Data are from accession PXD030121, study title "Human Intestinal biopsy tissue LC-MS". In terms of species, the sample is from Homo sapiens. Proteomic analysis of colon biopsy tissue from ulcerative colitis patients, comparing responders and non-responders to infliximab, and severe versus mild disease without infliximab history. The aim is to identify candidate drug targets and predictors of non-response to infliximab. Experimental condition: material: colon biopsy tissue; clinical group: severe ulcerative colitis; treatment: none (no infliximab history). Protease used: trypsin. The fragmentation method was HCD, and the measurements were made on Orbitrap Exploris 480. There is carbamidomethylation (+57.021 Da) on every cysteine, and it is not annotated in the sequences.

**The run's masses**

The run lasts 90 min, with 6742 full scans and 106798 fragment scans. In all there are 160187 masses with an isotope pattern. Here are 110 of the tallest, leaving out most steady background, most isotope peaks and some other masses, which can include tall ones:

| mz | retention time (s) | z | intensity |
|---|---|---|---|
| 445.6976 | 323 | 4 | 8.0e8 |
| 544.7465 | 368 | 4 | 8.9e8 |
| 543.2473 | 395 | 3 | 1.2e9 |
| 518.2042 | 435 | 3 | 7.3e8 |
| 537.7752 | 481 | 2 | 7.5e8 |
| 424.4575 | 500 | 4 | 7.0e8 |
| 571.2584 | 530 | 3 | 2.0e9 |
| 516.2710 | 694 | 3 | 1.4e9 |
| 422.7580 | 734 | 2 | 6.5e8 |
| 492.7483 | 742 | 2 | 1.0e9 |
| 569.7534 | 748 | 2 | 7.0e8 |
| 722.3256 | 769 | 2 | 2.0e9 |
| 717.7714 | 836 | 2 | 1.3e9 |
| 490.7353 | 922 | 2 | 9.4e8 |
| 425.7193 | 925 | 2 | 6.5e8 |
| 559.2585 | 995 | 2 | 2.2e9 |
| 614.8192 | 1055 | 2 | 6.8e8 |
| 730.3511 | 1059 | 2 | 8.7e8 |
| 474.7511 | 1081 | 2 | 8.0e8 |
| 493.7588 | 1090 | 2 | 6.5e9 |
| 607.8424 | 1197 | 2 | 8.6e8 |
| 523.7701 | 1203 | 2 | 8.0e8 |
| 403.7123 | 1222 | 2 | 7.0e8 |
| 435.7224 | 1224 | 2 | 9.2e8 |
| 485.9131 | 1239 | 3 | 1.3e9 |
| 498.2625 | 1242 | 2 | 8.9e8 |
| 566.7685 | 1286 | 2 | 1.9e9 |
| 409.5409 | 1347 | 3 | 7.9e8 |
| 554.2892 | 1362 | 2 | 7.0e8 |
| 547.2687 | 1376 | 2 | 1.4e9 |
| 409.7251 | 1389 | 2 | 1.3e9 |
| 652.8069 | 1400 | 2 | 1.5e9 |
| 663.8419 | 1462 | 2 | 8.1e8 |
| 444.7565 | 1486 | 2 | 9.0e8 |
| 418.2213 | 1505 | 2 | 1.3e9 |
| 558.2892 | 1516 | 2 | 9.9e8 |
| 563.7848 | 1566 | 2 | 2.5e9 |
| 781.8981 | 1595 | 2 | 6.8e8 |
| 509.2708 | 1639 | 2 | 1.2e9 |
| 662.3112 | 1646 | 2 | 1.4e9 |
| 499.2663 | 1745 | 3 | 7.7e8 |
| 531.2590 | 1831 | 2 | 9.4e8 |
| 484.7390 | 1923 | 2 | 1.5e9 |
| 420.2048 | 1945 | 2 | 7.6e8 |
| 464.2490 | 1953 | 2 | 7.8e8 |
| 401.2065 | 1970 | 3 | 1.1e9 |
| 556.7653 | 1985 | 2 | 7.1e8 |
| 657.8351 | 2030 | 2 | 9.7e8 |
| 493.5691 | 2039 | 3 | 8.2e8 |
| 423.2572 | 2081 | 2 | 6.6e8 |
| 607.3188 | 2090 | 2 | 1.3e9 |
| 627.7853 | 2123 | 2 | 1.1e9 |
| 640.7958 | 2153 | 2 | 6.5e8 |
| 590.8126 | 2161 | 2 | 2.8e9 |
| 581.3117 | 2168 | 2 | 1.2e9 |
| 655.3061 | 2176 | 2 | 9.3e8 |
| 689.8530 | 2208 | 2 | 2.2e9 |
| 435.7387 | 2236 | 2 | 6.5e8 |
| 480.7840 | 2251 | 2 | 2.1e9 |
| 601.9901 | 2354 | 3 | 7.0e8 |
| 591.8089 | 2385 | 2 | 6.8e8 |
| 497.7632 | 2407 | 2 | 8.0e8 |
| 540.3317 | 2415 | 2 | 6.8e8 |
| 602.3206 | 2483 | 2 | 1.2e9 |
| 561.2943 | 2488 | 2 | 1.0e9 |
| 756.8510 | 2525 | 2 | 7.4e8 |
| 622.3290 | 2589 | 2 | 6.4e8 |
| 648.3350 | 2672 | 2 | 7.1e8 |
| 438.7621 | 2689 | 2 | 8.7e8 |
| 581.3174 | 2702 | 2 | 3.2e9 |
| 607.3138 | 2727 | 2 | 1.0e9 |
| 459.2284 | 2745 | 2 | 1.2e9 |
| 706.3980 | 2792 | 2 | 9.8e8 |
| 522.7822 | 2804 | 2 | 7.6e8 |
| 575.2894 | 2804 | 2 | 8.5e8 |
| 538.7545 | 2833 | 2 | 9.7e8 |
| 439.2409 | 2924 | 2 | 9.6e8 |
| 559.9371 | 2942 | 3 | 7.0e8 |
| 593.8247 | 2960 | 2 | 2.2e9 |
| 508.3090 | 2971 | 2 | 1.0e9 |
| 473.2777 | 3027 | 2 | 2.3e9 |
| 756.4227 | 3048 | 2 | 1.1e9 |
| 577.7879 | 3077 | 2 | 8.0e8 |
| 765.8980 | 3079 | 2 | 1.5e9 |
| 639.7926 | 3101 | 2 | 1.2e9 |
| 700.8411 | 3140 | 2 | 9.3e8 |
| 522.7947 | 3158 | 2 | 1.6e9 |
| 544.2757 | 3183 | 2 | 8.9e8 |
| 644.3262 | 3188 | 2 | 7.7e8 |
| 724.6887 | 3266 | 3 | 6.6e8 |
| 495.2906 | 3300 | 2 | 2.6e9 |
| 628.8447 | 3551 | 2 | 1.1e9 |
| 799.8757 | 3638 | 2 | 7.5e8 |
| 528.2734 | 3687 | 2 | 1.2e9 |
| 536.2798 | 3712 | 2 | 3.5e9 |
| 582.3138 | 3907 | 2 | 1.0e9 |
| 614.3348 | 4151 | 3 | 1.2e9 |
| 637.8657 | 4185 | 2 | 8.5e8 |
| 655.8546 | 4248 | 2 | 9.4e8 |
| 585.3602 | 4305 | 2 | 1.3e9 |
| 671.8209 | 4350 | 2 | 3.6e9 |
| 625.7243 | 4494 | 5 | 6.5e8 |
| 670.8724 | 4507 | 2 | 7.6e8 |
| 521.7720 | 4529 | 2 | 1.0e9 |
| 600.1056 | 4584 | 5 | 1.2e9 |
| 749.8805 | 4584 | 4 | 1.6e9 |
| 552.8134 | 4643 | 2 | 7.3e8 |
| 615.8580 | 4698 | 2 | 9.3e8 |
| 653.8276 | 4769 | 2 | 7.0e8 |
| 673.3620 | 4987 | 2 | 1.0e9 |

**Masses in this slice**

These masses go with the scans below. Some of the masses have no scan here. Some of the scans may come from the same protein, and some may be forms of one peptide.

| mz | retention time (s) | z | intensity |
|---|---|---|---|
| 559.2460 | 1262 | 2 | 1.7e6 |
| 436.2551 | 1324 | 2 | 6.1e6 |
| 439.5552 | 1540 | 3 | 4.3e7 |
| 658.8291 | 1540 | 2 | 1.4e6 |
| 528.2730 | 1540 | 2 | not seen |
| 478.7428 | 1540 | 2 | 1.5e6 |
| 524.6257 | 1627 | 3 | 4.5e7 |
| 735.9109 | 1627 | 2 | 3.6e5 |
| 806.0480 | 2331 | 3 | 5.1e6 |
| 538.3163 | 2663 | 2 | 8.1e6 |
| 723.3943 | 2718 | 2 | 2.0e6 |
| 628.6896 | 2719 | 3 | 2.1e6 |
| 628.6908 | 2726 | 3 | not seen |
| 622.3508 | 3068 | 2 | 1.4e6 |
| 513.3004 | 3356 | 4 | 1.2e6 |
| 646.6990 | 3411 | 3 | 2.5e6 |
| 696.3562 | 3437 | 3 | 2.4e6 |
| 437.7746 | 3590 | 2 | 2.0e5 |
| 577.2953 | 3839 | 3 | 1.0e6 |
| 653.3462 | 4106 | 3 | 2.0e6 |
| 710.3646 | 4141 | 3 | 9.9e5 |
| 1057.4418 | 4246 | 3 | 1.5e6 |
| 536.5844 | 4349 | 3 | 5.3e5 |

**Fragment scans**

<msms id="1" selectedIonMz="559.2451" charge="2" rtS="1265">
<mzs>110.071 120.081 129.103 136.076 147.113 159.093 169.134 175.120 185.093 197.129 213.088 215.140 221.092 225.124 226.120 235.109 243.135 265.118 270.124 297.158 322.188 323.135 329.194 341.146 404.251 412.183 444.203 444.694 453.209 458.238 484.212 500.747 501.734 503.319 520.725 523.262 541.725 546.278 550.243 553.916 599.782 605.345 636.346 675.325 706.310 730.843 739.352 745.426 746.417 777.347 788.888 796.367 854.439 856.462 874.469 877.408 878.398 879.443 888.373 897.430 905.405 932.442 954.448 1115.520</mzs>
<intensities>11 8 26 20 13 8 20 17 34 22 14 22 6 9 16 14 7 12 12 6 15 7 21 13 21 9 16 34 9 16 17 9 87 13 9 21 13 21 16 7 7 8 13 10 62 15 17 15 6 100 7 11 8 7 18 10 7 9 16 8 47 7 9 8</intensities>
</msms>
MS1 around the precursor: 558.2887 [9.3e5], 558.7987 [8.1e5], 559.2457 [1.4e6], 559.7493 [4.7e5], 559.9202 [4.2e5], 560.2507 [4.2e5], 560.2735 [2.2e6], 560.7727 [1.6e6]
Identified fragments: 175.120 y1 +R, 322.188 y2 +F, 546.278 y4 +SH, 706.310 y5 +C, 777.347 y6 +A, 905.405 y7 +Q, 453.209 y7^2, 501.734 y8^2 +P, 213.088 b2 +DP, 341.146 b3 +Q, 412.183 b4 +A, 888.373 y7-17, 444.203 y7-18^2, 444.694 y7-17^2, 323.135 b3-18, 185.093 a2, 550.243 p-18^2, 226.120 internal PQ, 297.158 internal PQA, 110.071 imm(H), 120.081 imm(F)
Assignment: DPQACSHFR - 0.99
From: Chymase (CMA1, P23946)

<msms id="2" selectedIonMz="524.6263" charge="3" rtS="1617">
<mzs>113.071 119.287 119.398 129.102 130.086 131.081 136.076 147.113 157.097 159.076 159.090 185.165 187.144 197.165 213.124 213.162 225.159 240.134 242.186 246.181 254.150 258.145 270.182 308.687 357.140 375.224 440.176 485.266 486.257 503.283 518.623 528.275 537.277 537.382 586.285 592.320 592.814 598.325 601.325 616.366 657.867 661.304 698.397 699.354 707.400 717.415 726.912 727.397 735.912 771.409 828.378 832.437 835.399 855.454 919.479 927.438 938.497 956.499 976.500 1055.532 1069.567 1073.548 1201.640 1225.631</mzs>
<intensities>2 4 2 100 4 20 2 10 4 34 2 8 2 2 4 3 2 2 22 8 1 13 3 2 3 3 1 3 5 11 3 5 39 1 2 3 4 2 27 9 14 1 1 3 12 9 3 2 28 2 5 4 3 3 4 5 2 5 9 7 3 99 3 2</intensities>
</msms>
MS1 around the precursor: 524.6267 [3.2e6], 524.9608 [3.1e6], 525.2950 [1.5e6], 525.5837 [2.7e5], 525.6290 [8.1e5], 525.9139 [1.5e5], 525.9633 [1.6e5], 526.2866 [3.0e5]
Identified fragments: 147.113 y1 +K, 246.181 y2 +V, 375.224 y3 +E, 503.283 y4 +Q, 616.366 y5 +L, 308.687 y5^2, 717.415 y6 +T, 832.437 y7 +D, 919.479 y8 +S, 976.500 y9 +G, 1073.548 y10 +P, 537.277 y10^2, 1201.640 y11 +K, 601.325 y11^2, 657.867 y12^2 +L, 707.400 y13^2 +V, 735.912 y14^2 +G, 159.076 b2 +TG, 258.145 b3 +V, 855.454 b9, 956.499 b10 +T, 129.102 y1-18, 130.086 y1-17, 486.257 y4-17, 1055.532 y10-18, 528.275 y10-18^2, 592.320 y11-18^2, 592.814 y11-17^2, 698.397 y13-18^2, 726.912 y14-18^2, 727.397 y14-17^2, 240.134 b3-18, 938.497 b10-18, 131.081 a2, 518.623 p-18^3, 157.097 internal GV, 185.165 internal VL-28, 213.162 internal VL, 242.186 internal LK, 270.182 internal GVL, 357.140 internal PGSD
Assignment: TGVLKPGSDTLQEVK - 0.99
From: Chymase (CMA1, P23946)

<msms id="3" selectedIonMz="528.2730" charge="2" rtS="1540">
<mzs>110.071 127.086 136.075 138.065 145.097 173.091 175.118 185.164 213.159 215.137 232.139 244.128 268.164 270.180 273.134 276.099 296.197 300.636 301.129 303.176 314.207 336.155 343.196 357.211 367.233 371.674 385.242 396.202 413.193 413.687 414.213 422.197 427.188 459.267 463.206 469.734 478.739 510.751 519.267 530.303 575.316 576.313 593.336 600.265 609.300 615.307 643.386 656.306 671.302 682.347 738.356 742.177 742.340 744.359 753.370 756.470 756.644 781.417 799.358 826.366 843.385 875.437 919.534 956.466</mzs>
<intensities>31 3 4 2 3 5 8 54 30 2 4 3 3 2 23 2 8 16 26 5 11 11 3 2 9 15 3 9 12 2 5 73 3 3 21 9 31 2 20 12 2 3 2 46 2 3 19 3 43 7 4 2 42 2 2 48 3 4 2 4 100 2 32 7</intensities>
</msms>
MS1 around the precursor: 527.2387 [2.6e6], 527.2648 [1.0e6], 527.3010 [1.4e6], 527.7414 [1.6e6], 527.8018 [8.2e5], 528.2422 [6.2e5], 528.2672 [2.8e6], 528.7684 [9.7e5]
Identified fragments: 175.118 y1 +R, 232.139 y2 +G, 303.176 y3 +A, 463.206 y4 +C, 600.265 y5 +H, 300.636 y5^2, 671.302 y6 +A, 336.155 y6^2, 742.340 y7 +A, 371.674 y7^2, 843.385 y8 +T, 422.197 y8^2, 956.466 y9 +L, 478.739 y9^2, 213.159 b2 +VL, 314.207 b3 +T, 385.242 b4 +A, 593.336 b6 +AH, 753.370 b7 +C, 826.366 y8-17, 413.193 y8-18^2, 413.687 y8-17^2, 469.734 y9-18^2, 296.197 b3-18, 367.233 b4-18, 185.164 a2, 519.267 p-18^2, 145.097 internal TA-28, 173.091 internal TA, 215.137 internal LT, 244.128 internal TAA, 357.211 internal LTAA, 110.071 imm(H)
Assignment: VLTAAHCAGR - 0.99
From: Chymase (CMA1, P23946)

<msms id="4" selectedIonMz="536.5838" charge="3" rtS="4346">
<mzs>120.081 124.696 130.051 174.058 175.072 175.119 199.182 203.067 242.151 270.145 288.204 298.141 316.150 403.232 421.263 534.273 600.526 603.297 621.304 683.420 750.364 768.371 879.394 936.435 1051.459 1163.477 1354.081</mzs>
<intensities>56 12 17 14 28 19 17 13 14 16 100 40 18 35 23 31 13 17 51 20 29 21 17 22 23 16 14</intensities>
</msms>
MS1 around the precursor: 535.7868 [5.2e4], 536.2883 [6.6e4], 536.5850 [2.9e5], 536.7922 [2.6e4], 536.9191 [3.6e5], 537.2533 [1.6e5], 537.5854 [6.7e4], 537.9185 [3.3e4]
Identified fragments: 175.119 y1 +R, 288.204 y2 +L, 403.232 y3 +D, 534.273 y4 +M, 621.304 y5 +S, 768.371 y6 +F, 879.394 y7 +E(-18.01), 936.435 y8 +G, 1051.459 y9 +D, 203.067 b2 +DS, 316.150 b3 +L, 603.297 y5-18, 750.364 y6-18, 298.141 b3-18, 175.072 a2, 242.151 internal LQ, 120.081 imm(F)
Assignment: DSLLQDGE(-18.01)FSMDLR - 0.55; or DSLLQD(-18.01)GEFSMDLR - 0.25; or DSLLQDGEFS(-18.01)MDLR - 0.05
The doubt is over which residue is modified.
From: Profilin-1 (PFN1, P07737)

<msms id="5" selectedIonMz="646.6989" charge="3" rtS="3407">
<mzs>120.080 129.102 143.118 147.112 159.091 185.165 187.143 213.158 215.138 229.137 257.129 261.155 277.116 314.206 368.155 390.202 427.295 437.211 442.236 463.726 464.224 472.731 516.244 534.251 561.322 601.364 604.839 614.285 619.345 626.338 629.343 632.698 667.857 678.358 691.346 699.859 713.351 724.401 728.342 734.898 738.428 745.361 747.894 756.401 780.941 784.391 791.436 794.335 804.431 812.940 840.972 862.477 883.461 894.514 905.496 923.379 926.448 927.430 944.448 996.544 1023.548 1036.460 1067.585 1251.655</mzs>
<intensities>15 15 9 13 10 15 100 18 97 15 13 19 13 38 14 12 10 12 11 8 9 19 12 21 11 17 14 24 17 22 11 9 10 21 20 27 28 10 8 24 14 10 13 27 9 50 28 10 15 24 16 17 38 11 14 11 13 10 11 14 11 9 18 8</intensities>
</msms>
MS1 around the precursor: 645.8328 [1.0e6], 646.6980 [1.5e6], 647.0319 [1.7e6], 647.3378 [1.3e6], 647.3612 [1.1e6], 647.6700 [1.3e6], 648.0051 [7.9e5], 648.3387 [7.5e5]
Identified fragments: 147.112 y1 +K, 261.155 y2 +N, 601.364 y6, 738.428 y7 +H, 894.514 y9 +GV, 1023.548 y10 +E, 626.338 y12^2 +GK(+43.01), 699.859 y13^2 +M(+15.99), 756.401 y14^2 +L, 812.940 y15^2 +L, 862.477 y16^2 +V, 215.138 b2 +TL, 314.206 b3 +V, 129.102 y1-18, 667.857 y13-64^2, 691.346 y13-17^2, 724.401 y14-64^2, 747.894 y14-17^2, 780.941 y15-64^2, 804.431 y15-17^2, 187.143 a2, 185.165 internal LV-28, 213.158 internal LV
Assignment: TLVLLM(+15.99)GK(+43.01)EGVHGGLINK - 0.85
From: Profilin-1 (PFN1, P07737)

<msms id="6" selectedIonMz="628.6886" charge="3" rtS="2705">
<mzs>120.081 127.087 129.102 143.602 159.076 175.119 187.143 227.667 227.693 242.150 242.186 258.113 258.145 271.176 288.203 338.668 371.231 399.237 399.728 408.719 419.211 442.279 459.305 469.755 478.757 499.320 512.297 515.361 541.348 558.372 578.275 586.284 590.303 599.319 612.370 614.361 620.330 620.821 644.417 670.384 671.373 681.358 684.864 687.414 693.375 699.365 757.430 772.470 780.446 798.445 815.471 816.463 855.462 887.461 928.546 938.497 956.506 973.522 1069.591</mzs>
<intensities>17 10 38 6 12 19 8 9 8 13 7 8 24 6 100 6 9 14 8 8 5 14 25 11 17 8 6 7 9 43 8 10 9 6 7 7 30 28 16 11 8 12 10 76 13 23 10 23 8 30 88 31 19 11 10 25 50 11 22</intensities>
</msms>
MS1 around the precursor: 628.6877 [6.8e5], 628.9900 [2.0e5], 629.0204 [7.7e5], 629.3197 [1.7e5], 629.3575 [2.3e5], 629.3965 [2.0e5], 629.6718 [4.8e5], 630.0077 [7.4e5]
Compared with scan 2, the neutral mass is about 312.19 Da heavier. The peaks in common include scan 2's b2, b3, b9 and b10. Moved by the same mass: scan 2's y1 to 459.305 (y3 here), y2 to 558.372 (y4 here), y3 to 687.414 (y5 here), y4 to 815.471 (y6 here), y5 to 928.546 (y7 here).
Identified fragments: 175.119 y1 +R, 288.203 y2 +L, 459.305 y3 +K(+43.01), 558.372 y4 +V, 687.414 y5 +E, 815.471 y6 +Q, 928.546 y7 +L, 693.375 y12^2, 757.430 y13^2 +K, 159.076 b2 +TG, 258.145 b3 +V, 371.231 b4 +L, 499.320 b5 +K, 855.462 b9, 956.506 b10 +T, 478.757 b10^2, 1069.591 b11 +L, 599.319 b12^2 +Q, 271.176 y2-17, 442.279 y3-17, 541.348 y4-17, 670.384 y5-17, 798.445 y6-17, 399.237 y6-18^2, 399.728 y6-17^2, 684.864 y12-17^2, 938.497 b10-18, 469.755 b10-18^2, 242.150 internal LQ, 242.186 internal LK
Assignment: TGVLKPGSDTLQEVK(+43.01)LR - 0.90
From: Chymase (CMA1, P23946)

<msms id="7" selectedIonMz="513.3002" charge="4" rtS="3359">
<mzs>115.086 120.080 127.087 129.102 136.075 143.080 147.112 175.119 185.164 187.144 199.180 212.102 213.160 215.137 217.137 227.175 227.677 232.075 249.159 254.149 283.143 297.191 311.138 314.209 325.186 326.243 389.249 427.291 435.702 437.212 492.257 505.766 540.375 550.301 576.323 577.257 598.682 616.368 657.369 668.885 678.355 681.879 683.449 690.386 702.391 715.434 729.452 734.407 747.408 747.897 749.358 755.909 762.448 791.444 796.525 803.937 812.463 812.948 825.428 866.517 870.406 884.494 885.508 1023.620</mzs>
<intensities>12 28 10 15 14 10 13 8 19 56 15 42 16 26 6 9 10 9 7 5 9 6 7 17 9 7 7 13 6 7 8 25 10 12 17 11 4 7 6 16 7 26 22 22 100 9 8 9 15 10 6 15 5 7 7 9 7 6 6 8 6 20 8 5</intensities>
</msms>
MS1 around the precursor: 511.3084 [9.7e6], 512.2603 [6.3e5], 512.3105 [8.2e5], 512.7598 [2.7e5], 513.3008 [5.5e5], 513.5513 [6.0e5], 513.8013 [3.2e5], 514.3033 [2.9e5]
Compared with scan 5, the neutral mass is about 112.10 Da heavier. Recurring here: scan 5's b2, b3 and y1. Shifted by that mass, divided by the ion's charge: that scan's y13^2 to 755.909 (y14^2 here), y14^2 to 812.463 (y15^2 here).
Identified fragments: 147.112 y1 +K, 389.249 y3 +NK, 729.452 y7, 866.517 y8 +H, 576.323 y11^2 +EGV, 690.386 y13^2 +GK(+43.01), 755.909 y14^2 +M, 812.463 y15^2 +L, 215.137 b2 +TL, 314.209 b3 +V, 427.291 b4 +L, 540.375 b5 +L, 129.102 y1-18, 681.879 y13-17^2, 747.408 y14-17^2, 803.937 y15-17^2, 187.144 a2, 326.243 internal LVL
Assignment: TLVLLMGK(+43.01)EGVHGGLINKK - 0.80
From: Profilin-1 (PFN1, P07737), if the peptide is right

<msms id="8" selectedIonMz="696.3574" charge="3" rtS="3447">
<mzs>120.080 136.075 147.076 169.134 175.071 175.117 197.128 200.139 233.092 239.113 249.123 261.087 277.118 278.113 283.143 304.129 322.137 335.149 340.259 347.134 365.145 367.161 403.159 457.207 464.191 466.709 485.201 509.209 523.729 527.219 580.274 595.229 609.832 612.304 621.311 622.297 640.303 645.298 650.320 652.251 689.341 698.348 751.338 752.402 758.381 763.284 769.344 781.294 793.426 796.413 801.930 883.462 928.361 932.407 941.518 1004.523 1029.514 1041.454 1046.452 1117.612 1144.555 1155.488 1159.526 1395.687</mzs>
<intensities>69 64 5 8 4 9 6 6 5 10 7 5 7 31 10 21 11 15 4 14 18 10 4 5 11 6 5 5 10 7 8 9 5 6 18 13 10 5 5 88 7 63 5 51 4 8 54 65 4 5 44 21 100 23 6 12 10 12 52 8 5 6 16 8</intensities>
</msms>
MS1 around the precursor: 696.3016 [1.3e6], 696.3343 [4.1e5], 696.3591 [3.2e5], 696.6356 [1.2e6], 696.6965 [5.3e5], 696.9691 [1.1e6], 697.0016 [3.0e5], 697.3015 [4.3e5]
Identified fragments: 175.117 y1 +R, 1004.523 y9, 1117.612 y10 +L, 609.832 y11^2 +T, 752.402 y14^2 +N(+0.98)GL, 801.930 y15^2 +V, 883.462 y16^2 +Y, 175.071 b2 +SS, 322.137 b3 +F, 485.201 b4 +Y, 793.426 y15-17^2, 304.129 b3-18, 147.076 a2, 457.207 a4, 347.134 internal CSV, 120.080 imm(F), 136.075 imm(Y)
Assignment: SSFYVN(+0.98)GLTLGGQKCSVIR - 0.85
From: Profilin-1 (PFN1, P07737)

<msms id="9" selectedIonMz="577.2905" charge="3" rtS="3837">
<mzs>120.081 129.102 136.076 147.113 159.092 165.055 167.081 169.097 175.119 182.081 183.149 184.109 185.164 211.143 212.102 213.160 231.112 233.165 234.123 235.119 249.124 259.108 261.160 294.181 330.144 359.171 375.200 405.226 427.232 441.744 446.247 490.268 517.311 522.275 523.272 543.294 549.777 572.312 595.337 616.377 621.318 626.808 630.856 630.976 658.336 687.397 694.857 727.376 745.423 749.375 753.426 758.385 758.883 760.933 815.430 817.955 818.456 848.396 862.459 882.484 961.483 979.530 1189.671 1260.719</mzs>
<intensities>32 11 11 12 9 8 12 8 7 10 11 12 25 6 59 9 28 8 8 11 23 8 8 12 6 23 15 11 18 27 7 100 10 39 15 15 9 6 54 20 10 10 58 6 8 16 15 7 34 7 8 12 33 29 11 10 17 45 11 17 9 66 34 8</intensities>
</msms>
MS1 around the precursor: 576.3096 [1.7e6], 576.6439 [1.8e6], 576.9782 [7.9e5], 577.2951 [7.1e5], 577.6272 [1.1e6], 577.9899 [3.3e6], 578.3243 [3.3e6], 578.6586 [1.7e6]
Identified fragments: 147.113 y1 +K, 294.181 y2 +F, 522.275 y4 +PM, 848.396 y7 +PND, 961.483 y8 +L, 549.777 y9^2 +H, 727.376 y12^2 +ALK(+43.01), 882.484 b7, 441.744 b7^2, 979.530 b8 +P, 490.268 b8^2, 129.102 y1-18, 626.808 y10-17^2, 259.108 b2-18, 330.144 b3-18, 249.124 a2, 120.081 imm(F)
Assignment: EFALK(+43.01)HLPNDPMFK - 0.80
From: Citrate synthase, mitochondrial (CS, O75390), if the peptide is right

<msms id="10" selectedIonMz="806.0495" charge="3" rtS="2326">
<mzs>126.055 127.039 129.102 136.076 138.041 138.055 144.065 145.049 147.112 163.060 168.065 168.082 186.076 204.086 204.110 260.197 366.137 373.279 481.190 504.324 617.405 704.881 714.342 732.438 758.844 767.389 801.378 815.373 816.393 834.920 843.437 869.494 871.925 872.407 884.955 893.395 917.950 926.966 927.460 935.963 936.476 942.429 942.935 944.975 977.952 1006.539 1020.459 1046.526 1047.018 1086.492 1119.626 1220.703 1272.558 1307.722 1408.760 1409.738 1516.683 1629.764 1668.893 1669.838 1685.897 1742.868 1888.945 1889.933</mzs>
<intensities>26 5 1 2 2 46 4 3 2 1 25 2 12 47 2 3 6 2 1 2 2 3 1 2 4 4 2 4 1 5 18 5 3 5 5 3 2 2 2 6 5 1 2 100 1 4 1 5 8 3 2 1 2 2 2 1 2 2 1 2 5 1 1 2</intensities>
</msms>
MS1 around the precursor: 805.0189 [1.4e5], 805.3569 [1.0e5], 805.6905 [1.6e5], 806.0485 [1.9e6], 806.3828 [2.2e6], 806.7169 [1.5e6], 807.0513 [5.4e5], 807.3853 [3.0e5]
Identified fragments: 147.112 y1 +K, 260.197 y2 +L, 373.279 y3 +L, 504.324 y4 +M, 617.405 y5 +I, 732.438 y6 +D, 869.494 y7 +H, 1006.539 y8 +H, 1119.626 y9 +L, 1220.703 y10 +T, 1307.722 y11 +S, 1408.760 y12 +T, 704.881 y12^2, 129.102 y1-18, 138.055 HexNAc fragment oxonium, 144.065 HexNAc fragment oxonium, 168.065 HexNAc-2H2O oxonium, 186.076 HexNAc-H2O oxonium, 204.086 HexNAc oxonium, 366.137 HexHexNAc oxonium, 843.437 Y0^2, 944.975 Y1^2, 1046.526 Y2^2, 1685.897 Y0, 1888.945 Y1, 136.076 imm(Y), 1889.933 Y1+i
Assignment: YN(+730.26)TSTLHHDIMLLK - 0.90
From: Chymase (CMA1, P23946)

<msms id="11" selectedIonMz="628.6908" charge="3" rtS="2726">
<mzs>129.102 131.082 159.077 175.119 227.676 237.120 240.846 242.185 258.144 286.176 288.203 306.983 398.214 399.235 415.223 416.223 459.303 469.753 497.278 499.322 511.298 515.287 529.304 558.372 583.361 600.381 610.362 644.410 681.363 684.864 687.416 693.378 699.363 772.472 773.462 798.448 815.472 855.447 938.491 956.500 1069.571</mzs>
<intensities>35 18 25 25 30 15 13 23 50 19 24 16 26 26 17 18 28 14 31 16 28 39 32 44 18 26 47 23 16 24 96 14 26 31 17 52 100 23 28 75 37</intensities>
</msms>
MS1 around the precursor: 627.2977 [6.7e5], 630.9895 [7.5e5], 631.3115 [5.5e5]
Same precursor as scan 6 and at about the same time. Shared peaks include that scan's b11, y1, y2, y3, y4, y5, y6 and y12^2.
Identified fragments: 175.119 y1 +R, 288.203 y2 +L, 459.303 y3 +K(+43.01), 558.372 y4 +V, 687.416 y5 +E, 815.472 y6 +Q, 693.378 y12^2, 159.077 b2 +TG, 258.144 b3 +V, 499.322 b5 +LK, 855.447 b9, 956.500 b10 +T, 1069.571 b11 +L, 798.448 y6-17, 399.235 y6-18^2, 684.864 y12-17^2, 938.491 b10-18, 469.753 b10-18^2, 131.082 a2, 242.185 internal LK
Assignment: TGVLKPGSDTLQEVK(+43.01)LR - 0.90
From: Chymase (CMA1, P23946)

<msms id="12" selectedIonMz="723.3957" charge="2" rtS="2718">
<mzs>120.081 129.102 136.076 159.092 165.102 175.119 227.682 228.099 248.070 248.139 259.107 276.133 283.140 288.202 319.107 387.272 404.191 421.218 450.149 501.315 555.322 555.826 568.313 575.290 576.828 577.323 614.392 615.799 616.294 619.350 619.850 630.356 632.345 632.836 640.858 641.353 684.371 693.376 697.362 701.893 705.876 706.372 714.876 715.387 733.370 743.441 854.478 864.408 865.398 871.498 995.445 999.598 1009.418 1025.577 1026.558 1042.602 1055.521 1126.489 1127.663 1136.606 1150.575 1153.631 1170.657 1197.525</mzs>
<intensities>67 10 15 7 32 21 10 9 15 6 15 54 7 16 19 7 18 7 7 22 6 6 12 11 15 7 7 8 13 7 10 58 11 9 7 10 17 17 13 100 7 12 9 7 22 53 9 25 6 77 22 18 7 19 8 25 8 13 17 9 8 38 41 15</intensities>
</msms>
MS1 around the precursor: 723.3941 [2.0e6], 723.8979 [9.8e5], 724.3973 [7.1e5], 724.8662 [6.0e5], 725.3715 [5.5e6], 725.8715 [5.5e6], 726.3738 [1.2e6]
Identified fragments: 175.119 y1 +R, 288.202 y2 +L, 387.272 y3 +V, 501.315 y4 +N, 630.356 y5 +E, 743.441 y6 +I, 871.498 y7 +Q, 1042.602 y8 +K(+43.01), 1170.657 y9 +Q, 276.133 b2 +FQ, 404.191 b3 +Q, 575.290 b4 +K(+43.01), 854.478 y7-17, 1025.577 y8-17, 1153.631 y9-17, 576.828 y9-18^2, 577.323 y9-17^2, 640.858 y10-18^2, 641.353 y10-17^2, 259.107 b2-17, 248.139 a2, 714.876 p-17^2, 120.081 imm(F)
Assignment: FQQK(+43.01)QIENVLR - 0.90
From: Eukaryotic translation initiation factor 2 subunit 2 (EIF2S2, P20042)

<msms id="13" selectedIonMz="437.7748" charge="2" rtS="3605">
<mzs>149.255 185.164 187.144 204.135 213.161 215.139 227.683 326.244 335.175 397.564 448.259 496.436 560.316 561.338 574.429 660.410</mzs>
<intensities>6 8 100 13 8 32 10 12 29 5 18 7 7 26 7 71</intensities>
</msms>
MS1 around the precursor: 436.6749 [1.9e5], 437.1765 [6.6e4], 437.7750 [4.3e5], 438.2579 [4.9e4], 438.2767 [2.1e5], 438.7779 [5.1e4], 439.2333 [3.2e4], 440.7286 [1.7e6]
Identified fragments: 204.135 y2 +GK, 335.175 y3 +M, 448.259 y4 +L, 561.338 y5 +L, 660.410 y6 +V, 215.139 b2 +TL, 187.144 a2, 185.164 internal LV-28, 213.161 internal LV, 326.244 internal LVL
Assignment: TLVLLMGK - 0.99
From: Profilin-1 (PFN1, P07737)

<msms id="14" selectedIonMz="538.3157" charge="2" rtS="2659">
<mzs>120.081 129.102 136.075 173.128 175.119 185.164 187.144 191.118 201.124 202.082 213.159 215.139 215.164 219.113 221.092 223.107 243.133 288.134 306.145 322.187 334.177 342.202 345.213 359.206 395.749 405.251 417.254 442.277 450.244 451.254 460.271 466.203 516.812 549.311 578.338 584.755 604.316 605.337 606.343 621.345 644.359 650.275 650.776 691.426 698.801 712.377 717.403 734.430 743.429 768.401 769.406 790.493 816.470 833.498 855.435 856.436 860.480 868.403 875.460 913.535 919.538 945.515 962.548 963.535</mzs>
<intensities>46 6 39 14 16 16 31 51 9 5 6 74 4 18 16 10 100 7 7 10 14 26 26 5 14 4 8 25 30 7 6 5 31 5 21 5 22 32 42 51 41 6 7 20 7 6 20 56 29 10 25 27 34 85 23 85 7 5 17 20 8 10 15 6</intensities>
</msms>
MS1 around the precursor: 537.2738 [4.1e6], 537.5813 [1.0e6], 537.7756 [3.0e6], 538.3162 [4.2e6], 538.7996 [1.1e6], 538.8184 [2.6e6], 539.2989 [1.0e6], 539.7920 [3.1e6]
Identified fragments: 175.119 y1 +R, 322.187 y2 +F, 450.244 y3 +Q, 621.345 y4 +K(+43.01), 734.430 y5 +I, 833.498 y6 +V, 417.254 y6^2, 962.548 y7 +E, 243.133 b2 +LE, 342.202 b3 +V, 604.316 y4-17, 717.403 y5-17, 359.206 y5-17^2, 816.470 y6-17, 945.515 y7-17, 215.139 a2, 185.164 internal VI-28, 213.159 internal VI, 120.081 imm(F)
Assignment: LEVIK(+43.01)QFR - 0.90
From: Chymase (CMA1, P23946)

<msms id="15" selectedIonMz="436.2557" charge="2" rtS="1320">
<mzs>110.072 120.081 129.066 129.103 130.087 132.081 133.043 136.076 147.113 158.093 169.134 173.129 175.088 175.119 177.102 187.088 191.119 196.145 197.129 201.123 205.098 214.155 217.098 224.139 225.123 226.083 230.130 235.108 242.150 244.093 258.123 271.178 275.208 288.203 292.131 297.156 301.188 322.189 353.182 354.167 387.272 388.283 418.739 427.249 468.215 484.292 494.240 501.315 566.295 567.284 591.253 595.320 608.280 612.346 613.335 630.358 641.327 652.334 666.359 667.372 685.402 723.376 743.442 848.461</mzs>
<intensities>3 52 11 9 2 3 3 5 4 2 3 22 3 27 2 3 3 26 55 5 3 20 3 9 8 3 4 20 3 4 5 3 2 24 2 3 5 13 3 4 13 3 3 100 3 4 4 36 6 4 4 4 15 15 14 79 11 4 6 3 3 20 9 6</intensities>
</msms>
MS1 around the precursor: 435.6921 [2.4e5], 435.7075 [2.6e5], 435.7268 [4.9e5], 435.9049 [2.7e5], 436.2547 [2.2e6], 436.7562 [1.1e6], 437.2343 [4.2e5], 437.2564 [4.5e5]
Compared with scan 12, this peptide measures about 574.28 Da lighter. Shared peaks include that scan's y1, y2, y3, y4, y5 and y6.
Identified fragments: 175.119 y1 +R, 288.203 y2 +L, 387.272 y3 +V, 501.315 y4 +N, 630.358 y5 +E, 743.442 y6 +I, 242.150 b2 +QI, 158.093 y1-17, 271.178 y2-17, 484.292 y4-17, 612.346 y5-18, 613.335 y5-17, 224.139 b2-18, 225.123 b2-17, 353.182 b3-18, 354.167 b3-17, 566.295 b5-18, 567.284 b5-17, 214.155 a2, 427.249 p-18^2, 226.083 internal EN-18, 244.093 internal EN
Assignment: QIENVLR - 0.99
From: Eukaryotic translation initiation factor 2 subunit 2 (EIF2S2, P20042)

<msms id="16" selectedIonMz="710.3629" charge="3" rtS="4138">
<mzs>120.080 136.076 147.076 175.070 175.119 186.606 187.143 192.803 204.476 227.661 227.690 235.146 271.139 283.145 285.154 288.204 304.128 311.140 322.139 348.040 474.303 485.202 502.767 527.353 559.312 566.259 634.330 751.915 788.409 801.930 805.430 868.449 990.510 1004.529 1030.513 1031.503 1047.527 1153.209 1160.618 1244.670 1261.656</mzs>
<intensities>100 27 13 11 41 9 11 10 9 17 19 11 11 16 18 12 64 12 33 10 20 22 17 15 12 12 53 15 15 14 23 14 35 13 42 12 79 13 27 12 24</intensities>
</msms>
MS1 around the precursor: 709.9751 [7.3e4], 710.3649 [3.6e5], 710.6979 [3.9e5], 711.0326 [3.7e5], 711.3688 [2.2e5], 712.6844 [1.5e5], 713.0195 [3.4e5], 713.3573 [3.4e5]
Compared with scan 8, this peptide measures about 42.02 Da heavier. Shared peaks include scan 8's b2, b3, b4 and y1.
Identified fragments: 175.119 y1 +R, 288.204 y2 +I, 474.303 y4 +SV, 634.330 y5 +C, 805.430 y6 +K(+43.01), 990.510 y8 +GQ, 1047.527 y9 +G, 1160.618 y10 +L, 1261.656 y11 +T, 175.070 b2 +SS, 322.139 b3 +F, 485.202 b4 +Y, 788.409 y6-17, 1030.513 y9-17, 304.128 b3-18, 566.259 b5-18, 147.076 a2, 271.139 internal VNG, 283.145 internal FY-28, 285.154 internal NGL, 311.140 internal FY, 120.080 imm(F), 136.076 imm(Y)
Assignment: SSFYVNGLTLGGQK(+43.01)CSVIR - 0.90
From: Profilin-1 (PFN1, P07737)

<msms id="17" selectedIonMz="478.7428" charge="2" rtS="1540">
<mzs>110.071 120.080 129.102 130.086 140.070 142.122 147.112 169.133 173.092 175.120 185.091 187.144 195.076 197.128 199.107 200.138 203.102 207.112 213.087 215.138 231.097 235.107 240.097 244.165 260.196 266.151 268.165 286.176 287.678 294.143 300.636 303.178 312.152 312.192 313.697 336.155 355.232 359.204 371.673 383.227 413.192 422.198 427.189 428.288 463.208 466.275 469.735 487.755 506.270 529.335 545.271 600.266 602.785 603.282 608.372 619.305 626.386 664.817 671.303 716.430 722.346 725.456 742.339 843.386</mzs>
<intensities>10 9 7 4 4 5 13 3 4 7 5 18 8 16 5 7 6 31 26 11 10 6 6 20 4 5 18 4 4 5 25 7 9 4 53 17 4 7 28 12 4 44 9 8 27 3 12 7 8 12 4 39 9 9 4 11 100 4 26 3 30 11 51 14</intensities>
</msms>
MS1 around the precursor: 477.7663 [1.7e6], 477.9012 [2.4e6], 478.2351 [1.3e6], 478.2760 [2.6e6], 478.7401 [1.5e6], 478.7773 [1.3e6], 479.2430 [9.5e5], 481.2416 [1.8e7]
Against scan 3, this peptide measures about 99.06 Da lighter. Recurring here: scan 3's y5, y5^2, y6, y6^2, y7, y7^2, y8 and y8^2. Shifted by that mass: scan 3's b4 to 286.176 (b3 here).
Identified fragments: 175.120 y1 +R, 303.178 y3 +AG, 463.208 y4 +C, 600.266 y5 +H, 300.636 y5^2, 671.303 y6 +A, 336.155 y6^2, 742.339 y7 +A, 371.673 y7^2, 843.386 y8 +T, 422.198 y8^2, 215.138 b2 +LT, 286.176 b3 +A, 413.192 y8-18^2, 197.128 b2-18, 268.165 b3-18, 187.144 a2, 469.735 p-18^2, 173.092 internal TA, 110.071 imm(H)
Assignment: LTAAHCAGR - 0.99
From: Chymase (CMA1, P23946)

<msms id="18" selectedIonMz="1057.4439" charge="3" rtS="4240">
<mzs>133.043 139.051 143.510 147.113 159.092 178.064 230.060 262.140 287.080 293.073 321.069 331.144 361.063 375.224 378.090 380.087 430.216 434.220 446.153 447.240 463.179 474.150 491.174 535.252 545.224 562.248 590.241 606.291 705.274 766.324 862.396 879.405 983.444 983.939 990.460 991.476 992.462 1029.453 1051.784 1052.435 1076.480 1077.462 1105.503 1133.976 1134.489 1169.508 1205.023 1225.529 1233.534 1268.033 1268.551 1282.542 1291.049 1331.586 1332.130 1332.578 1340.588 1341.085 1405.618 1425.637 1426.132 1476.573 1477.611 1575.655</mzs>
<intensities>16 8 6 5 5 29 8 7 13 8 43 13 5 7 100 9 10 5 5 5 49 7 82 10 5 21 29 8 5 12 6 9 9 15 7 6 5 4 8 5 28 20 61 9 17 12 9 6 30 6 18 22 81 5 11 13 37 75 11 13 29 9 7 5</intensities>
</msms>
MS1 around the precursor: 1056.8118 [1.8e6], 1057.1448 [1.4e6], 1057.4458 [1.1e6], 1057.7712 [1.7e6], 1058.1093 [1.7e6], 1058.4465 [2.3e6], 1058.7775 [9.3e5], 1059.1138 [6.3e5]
Identified fragments: 147.113 y1 +K, 262.140 y2 +D, 375.224 y3 +L, 535.252 y4 +C, 606.291 y5 +A, 766.324 y6 +C, 879.405 y7 +L, 1105.503 y9 +PE, 1268.551 y10 +Y, 1405.618 y11 +H, 983.444 y16^2, 1076.480 y17^2 +W, 1133.976 y18^2 +D, 1169.508 y19^2 +A, 1205.023 y20^2 +A, 1233.534 y21^2 +G, 1291.049 y22^2 +N(+0.98), 1340.588 y23^2 +V, 1425.637 y25^2 +GL, 321.069 b2 +CC, 378.090 b3 +G, 491.174 b4 +L, 590.241 b5 +V, 705.274 b6 +N(+0.98), 1282.542 y22-17^2, 1331.586 y23-18^2, 133.043 a1, 293.073 a2, 463.179 a4, 562.248 a5, 331.144 internal CGL, 159.092 imm(W), 983.939 y16^2+i, 1341.085 y23^2+i, 1426.132 y25^2+i
Assignment: CCGLVN(+0.98)GAADWGNNFQHYPELCACLDK - 0.99
From: Tetraspanin-8 (TSPAN8, P19075)

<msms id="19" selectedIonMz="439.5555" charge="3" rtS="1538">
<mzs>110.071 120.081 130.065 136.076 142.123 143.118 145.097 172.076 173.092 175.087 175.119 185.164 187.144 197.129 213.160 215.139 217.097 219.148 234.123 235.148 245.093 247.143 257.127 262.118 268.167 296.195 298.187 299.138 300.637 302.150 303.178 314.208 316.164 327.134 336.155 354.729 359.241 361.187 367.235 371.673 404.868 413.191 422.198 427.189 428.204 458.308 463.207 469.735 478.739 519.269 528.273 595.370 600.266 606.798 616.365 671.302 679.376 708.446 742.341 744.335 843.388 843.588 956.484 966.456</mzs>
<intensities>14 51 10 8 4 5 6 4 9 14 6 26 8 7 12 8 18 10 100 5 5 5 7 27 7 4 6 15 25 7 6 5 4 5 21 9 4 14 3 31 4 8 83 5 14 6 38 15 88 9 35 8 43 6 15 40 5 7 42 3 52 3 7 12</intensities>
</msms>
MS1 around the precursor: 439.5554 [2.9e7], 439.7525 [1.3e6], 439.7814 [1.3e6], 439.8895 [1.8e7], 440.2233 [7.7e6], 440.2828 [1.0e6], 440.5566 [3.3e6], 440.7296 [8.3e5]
Compared with scan 3, this peptide measures about 261.11 Da heavier. The peaks in common include scan 3's y5^2, y6, y6^2, y7, y7^2, y8, y8^2 and y9^2.
Identified fragments: 175.119 y1 +R, 303.178 y3 +AG, 463.207 y4 +C, 600.266 y5 +H, 300.637 y5^2, 671.302 y6 +A, 336.155 y6^2, 742.341 y7 +A, 371.673 y7^2, 843.388 y8 +T, 422.198 y8^2, 478.739 y9^2 +L, 528.273 y10^2 +V, 262.118 b2 +NF, 361.187 b3 +V, 413.191 y8-18^2, 469.735 y9-18^2, 519.269 y10-18^2, 245.093 b2-17, 234.123 a2, 145.097 internal TA-28, 173.092 internal TA, 185.164 internal VL-28, 187.144 internal LT-28, 197.129 internal LT-18, 213.160 internal VL, 215.139 internal LT, 219.148 internal FV-28, 247.143 internal FV, 296.195 internal VLT-18, 314.208 internal VLT, 110.071 imm(H), 120.081 imm(F)
Assignment: NFVLTAAHCAGR - 0.99
From: Chymase (CMA1, P23946)
Likely also present: AVLHVALR, 2+, precursor 439.78. Ions: 359.241 y3, 458.308 y4, 595.370 y5, 708.446 y6

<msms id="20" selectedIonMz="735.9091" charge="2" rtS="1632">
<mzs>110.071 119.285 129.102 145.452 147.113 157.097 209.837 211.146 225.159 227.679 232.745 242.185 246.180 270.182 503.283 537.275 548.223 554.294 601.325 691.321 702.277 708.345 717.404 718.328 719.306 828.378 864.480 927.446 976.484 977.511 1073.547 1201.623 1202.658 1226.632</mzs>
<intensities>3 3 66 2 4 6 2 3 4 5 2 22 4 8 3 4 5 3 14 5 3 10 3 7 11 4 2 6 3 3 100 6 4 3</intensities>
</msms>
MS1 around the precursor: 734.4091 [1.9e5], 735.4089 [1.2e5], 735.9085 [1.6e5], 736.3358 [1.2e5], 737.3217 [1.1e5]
Compared with scan 2, this peptide measures about 101.05 Da lighter. The two peak together, so the shorter may have broken off the longer in the ion source. The peaks in common include that scan's y2, y4, y6, y9, y10, y10^2, y11 and y11^2. Shifted by that mass: that scan's b3 to 157.097 (b2 here).
Identified fragments: 147.113 y1 +K, 246.180 y2 +V, 503.283 y4 +QE, 717.404 y6 +TL, 976.484 y9 +GSD, 1073.547 y10 +P, 537.275 y10^2, 1201.623 y11 +K, 601.325 y11^2, 157.097 b2 +GV, 270.182 b3 +L, 129.102 a2, 242.185 a3
Assignment: GVLKPGSDTLQEVK - 0.99
From: Chymase (CMA1, P23946)

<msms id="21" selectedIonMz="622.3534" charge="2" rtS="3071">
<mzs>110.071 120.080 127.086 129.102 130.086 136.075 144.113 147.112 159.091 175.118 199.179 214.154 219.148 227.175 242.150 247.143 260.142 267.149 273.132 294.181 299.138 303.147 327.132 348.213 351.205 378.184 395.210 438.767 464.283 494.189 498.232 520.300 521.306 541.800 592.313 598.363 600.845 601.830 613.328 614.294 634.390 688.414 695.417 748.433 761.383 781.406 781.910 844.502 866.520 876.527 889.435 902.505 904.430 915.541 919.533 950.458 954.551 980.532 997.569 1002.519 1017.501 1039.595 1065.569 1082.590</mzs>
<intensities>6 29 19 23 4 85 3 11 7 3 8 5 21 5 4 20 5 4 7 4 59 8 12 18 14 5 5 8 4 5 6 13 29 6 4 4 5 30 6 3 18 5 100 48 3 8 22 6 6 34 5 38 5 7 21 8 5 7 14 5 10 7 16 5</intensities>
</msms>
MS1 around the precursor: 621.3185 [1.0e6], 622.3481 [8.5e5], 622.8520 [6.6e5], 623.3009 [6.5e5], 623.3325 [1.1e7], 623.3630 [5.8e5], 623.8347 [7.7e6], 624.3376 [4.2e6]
Identified fragments: 175.118 y1 +R, 598.363 y5, 695.417 y6 +P, 348.213 y6^2, 866.520 y7 +K(+43.01), 997.569 y8 +M, 247.143 b2 +FV, 378.184 b3 +M, 980.532 y8-17, 219.148 a2, 521.306 internal PPQVV, 120.080 imm(F)
Assignment: FVMK(+43.01)PPQVVR - 0.90
From: Eukaryotic translation initiation factor 2 subunit 2 (EIF2S2, P20042)

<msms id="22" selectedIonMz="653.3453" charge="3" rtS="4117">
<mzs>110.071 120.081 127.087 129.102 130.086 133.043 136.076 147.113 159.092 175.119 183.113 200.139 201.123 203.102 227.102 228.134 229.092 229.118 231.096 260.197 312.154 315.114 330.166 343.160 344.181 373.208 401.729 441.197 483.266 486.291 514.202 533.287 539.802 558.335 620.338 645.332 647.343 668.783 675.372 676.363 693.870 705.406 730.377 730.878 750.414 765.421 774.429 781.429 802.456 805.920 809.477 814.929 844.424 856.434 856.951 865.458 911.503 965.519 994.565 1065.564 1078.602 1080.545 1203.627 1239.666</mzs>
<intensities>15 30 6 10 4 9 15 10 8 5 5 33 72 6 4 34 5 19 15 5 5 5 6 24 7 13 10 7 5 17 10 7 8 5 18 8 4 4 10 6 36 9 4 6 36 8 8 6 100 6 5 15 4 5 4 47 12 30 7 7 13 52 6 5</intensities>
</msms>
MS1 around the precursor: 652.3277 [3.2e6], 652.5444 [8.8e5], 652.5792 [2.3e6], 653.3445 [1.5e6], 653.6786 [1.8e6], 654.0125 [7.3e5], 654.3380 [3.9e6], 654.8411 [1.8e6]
Identified fragments: 147.113 y1 +K, 373.208 y3 +PE, 675.372 y6 +SSK, 774.429 y7 +V, 1239.666 y11, 620.338 y11^2, 693.870 y12^2 +F, 750.414 y13^2 +L, 814.929 y14^2 +E, 865.458 y15^2 +T, 229.118 b2 +DI, 330.166 b3 +T, 129.102 y1-18, 130.086 y1-17, 856.951 y15-17^2, 312.154 b3-18, 441.197 b4-18, 201.123 a2, 647.343 p-18^3, 203.102 internal TE-28, 227.102 internal PE, 231.096 internal TE, 344.181 internal ITE, 110.071 imm(H), 120.081 imm(F)
Assignment: DITELFSQLHVSSKPEK - 0.99
From: Protein FAM114A2 (FAM114A2, Q9NRY5)
Likely also present: NLDYPFGNVLR, 2+, precursor 654.34. Ions: 175.119 y1, 228.134 b2, 343.160 b3, 558.335 y5, 705.406 y6, 802.456 y7, 965.519 y8, 1080.545 y9

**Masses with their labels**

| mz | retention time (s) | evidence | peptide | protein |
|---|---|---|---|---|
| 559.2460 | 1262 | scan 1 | DPQACSHFR | CMA1 |
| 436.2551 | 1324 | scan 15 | QIENVLR | EIF2S2 |
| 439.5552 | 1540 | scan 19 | NFVLTAAHCAGR | CMA1 |
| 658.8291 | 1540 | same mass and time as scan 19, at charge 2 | NFVLTAAHCAGR | CMA1 |
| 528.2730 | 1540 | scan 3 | VLTAAHCAGR | CMA1 |
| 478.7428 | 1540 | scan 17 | LTAAHCAGR | CMA1 |
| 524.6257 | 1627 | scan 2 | TGVLKPGSDTLQEVK | CMA1 |
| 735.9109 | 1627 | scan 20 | GVLKPGSDTLQEVK | CMA1 |
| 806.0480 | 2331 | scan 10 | YN(+730.26)TSTLHHDIMLLK | CMA1 |
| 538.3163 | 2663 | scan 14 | LEVIK(+43.01)QFR | CMA1 |
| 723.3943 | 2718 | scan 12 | FQQK(+43.01)QIENVLR | EIF2S2 |
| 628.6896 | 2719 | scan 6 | TGVLKPGSDTLQEVK(+43.01)LR | CMA1 |
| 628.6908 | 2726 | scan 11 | TGVLKPGSDTLQEVK(+43.01)LR | CMA1 |
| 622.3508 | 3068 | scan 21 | FVMK(+43.01)PPQVVR | EIF2S2 |
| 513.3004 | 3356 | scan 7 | TLVLLMGK(+43.01)EGVHGGLINKK (uncertain) | PFN1, if the peptide is right |
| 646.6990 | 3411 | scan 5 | TLVLLM(+15.99)GK(+43.01)EGVHGGLINK | PFN1 |
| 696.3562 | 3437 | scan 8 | SSFYVN(+0.98)GLTLGGQKCSVIR | PFN1 |
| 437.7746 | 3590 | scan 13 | TLVLLMGK | PFN1 |
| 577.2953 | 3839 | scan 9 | EFALK(+43.01)HLPNDPMFK (uncertain) | CS, if the peptide is right |
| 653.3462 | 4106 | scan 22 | DITELFSQLHVSSKPEK | FAM114A2 |
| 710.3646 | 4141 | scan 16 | SSFYVNGLTLGGQK(+43.01)CSVIR | PFN1 |
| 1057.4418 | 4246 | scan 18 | CCGLVN(+0.98)GAADWGNNFQHYPELCACLDK | TSPAN8 |
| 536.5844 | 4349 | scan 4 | DSLLQDGE(-18.01)FSMDLR (site uncertain) | PFN1 |

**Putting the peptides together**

- Scans 1, 2, 3, 6, 10, 11, 14, 17, 19 and 20: 9 peptides of Chymase (CMA1, P23946). These scans cover residues 59-70, 91-98, 102-115, 152-168 and 171-179 of its 247 residues.
- Scans 4, 5, 8, 13 and 16: 4 peptides of Profilin-1 (PFN1, P07737). These scans cover residues 57-89 and 109-126 of its 140 residues. Scan 7 may belong here too.
- Scans 12, 15 and 21: 3 peptides of Eukaryotic translation initiation factor 2 subunit 2 (EIF2S2, P20042). These scans cover residues 202-211 and 262-272 of its 333 residues.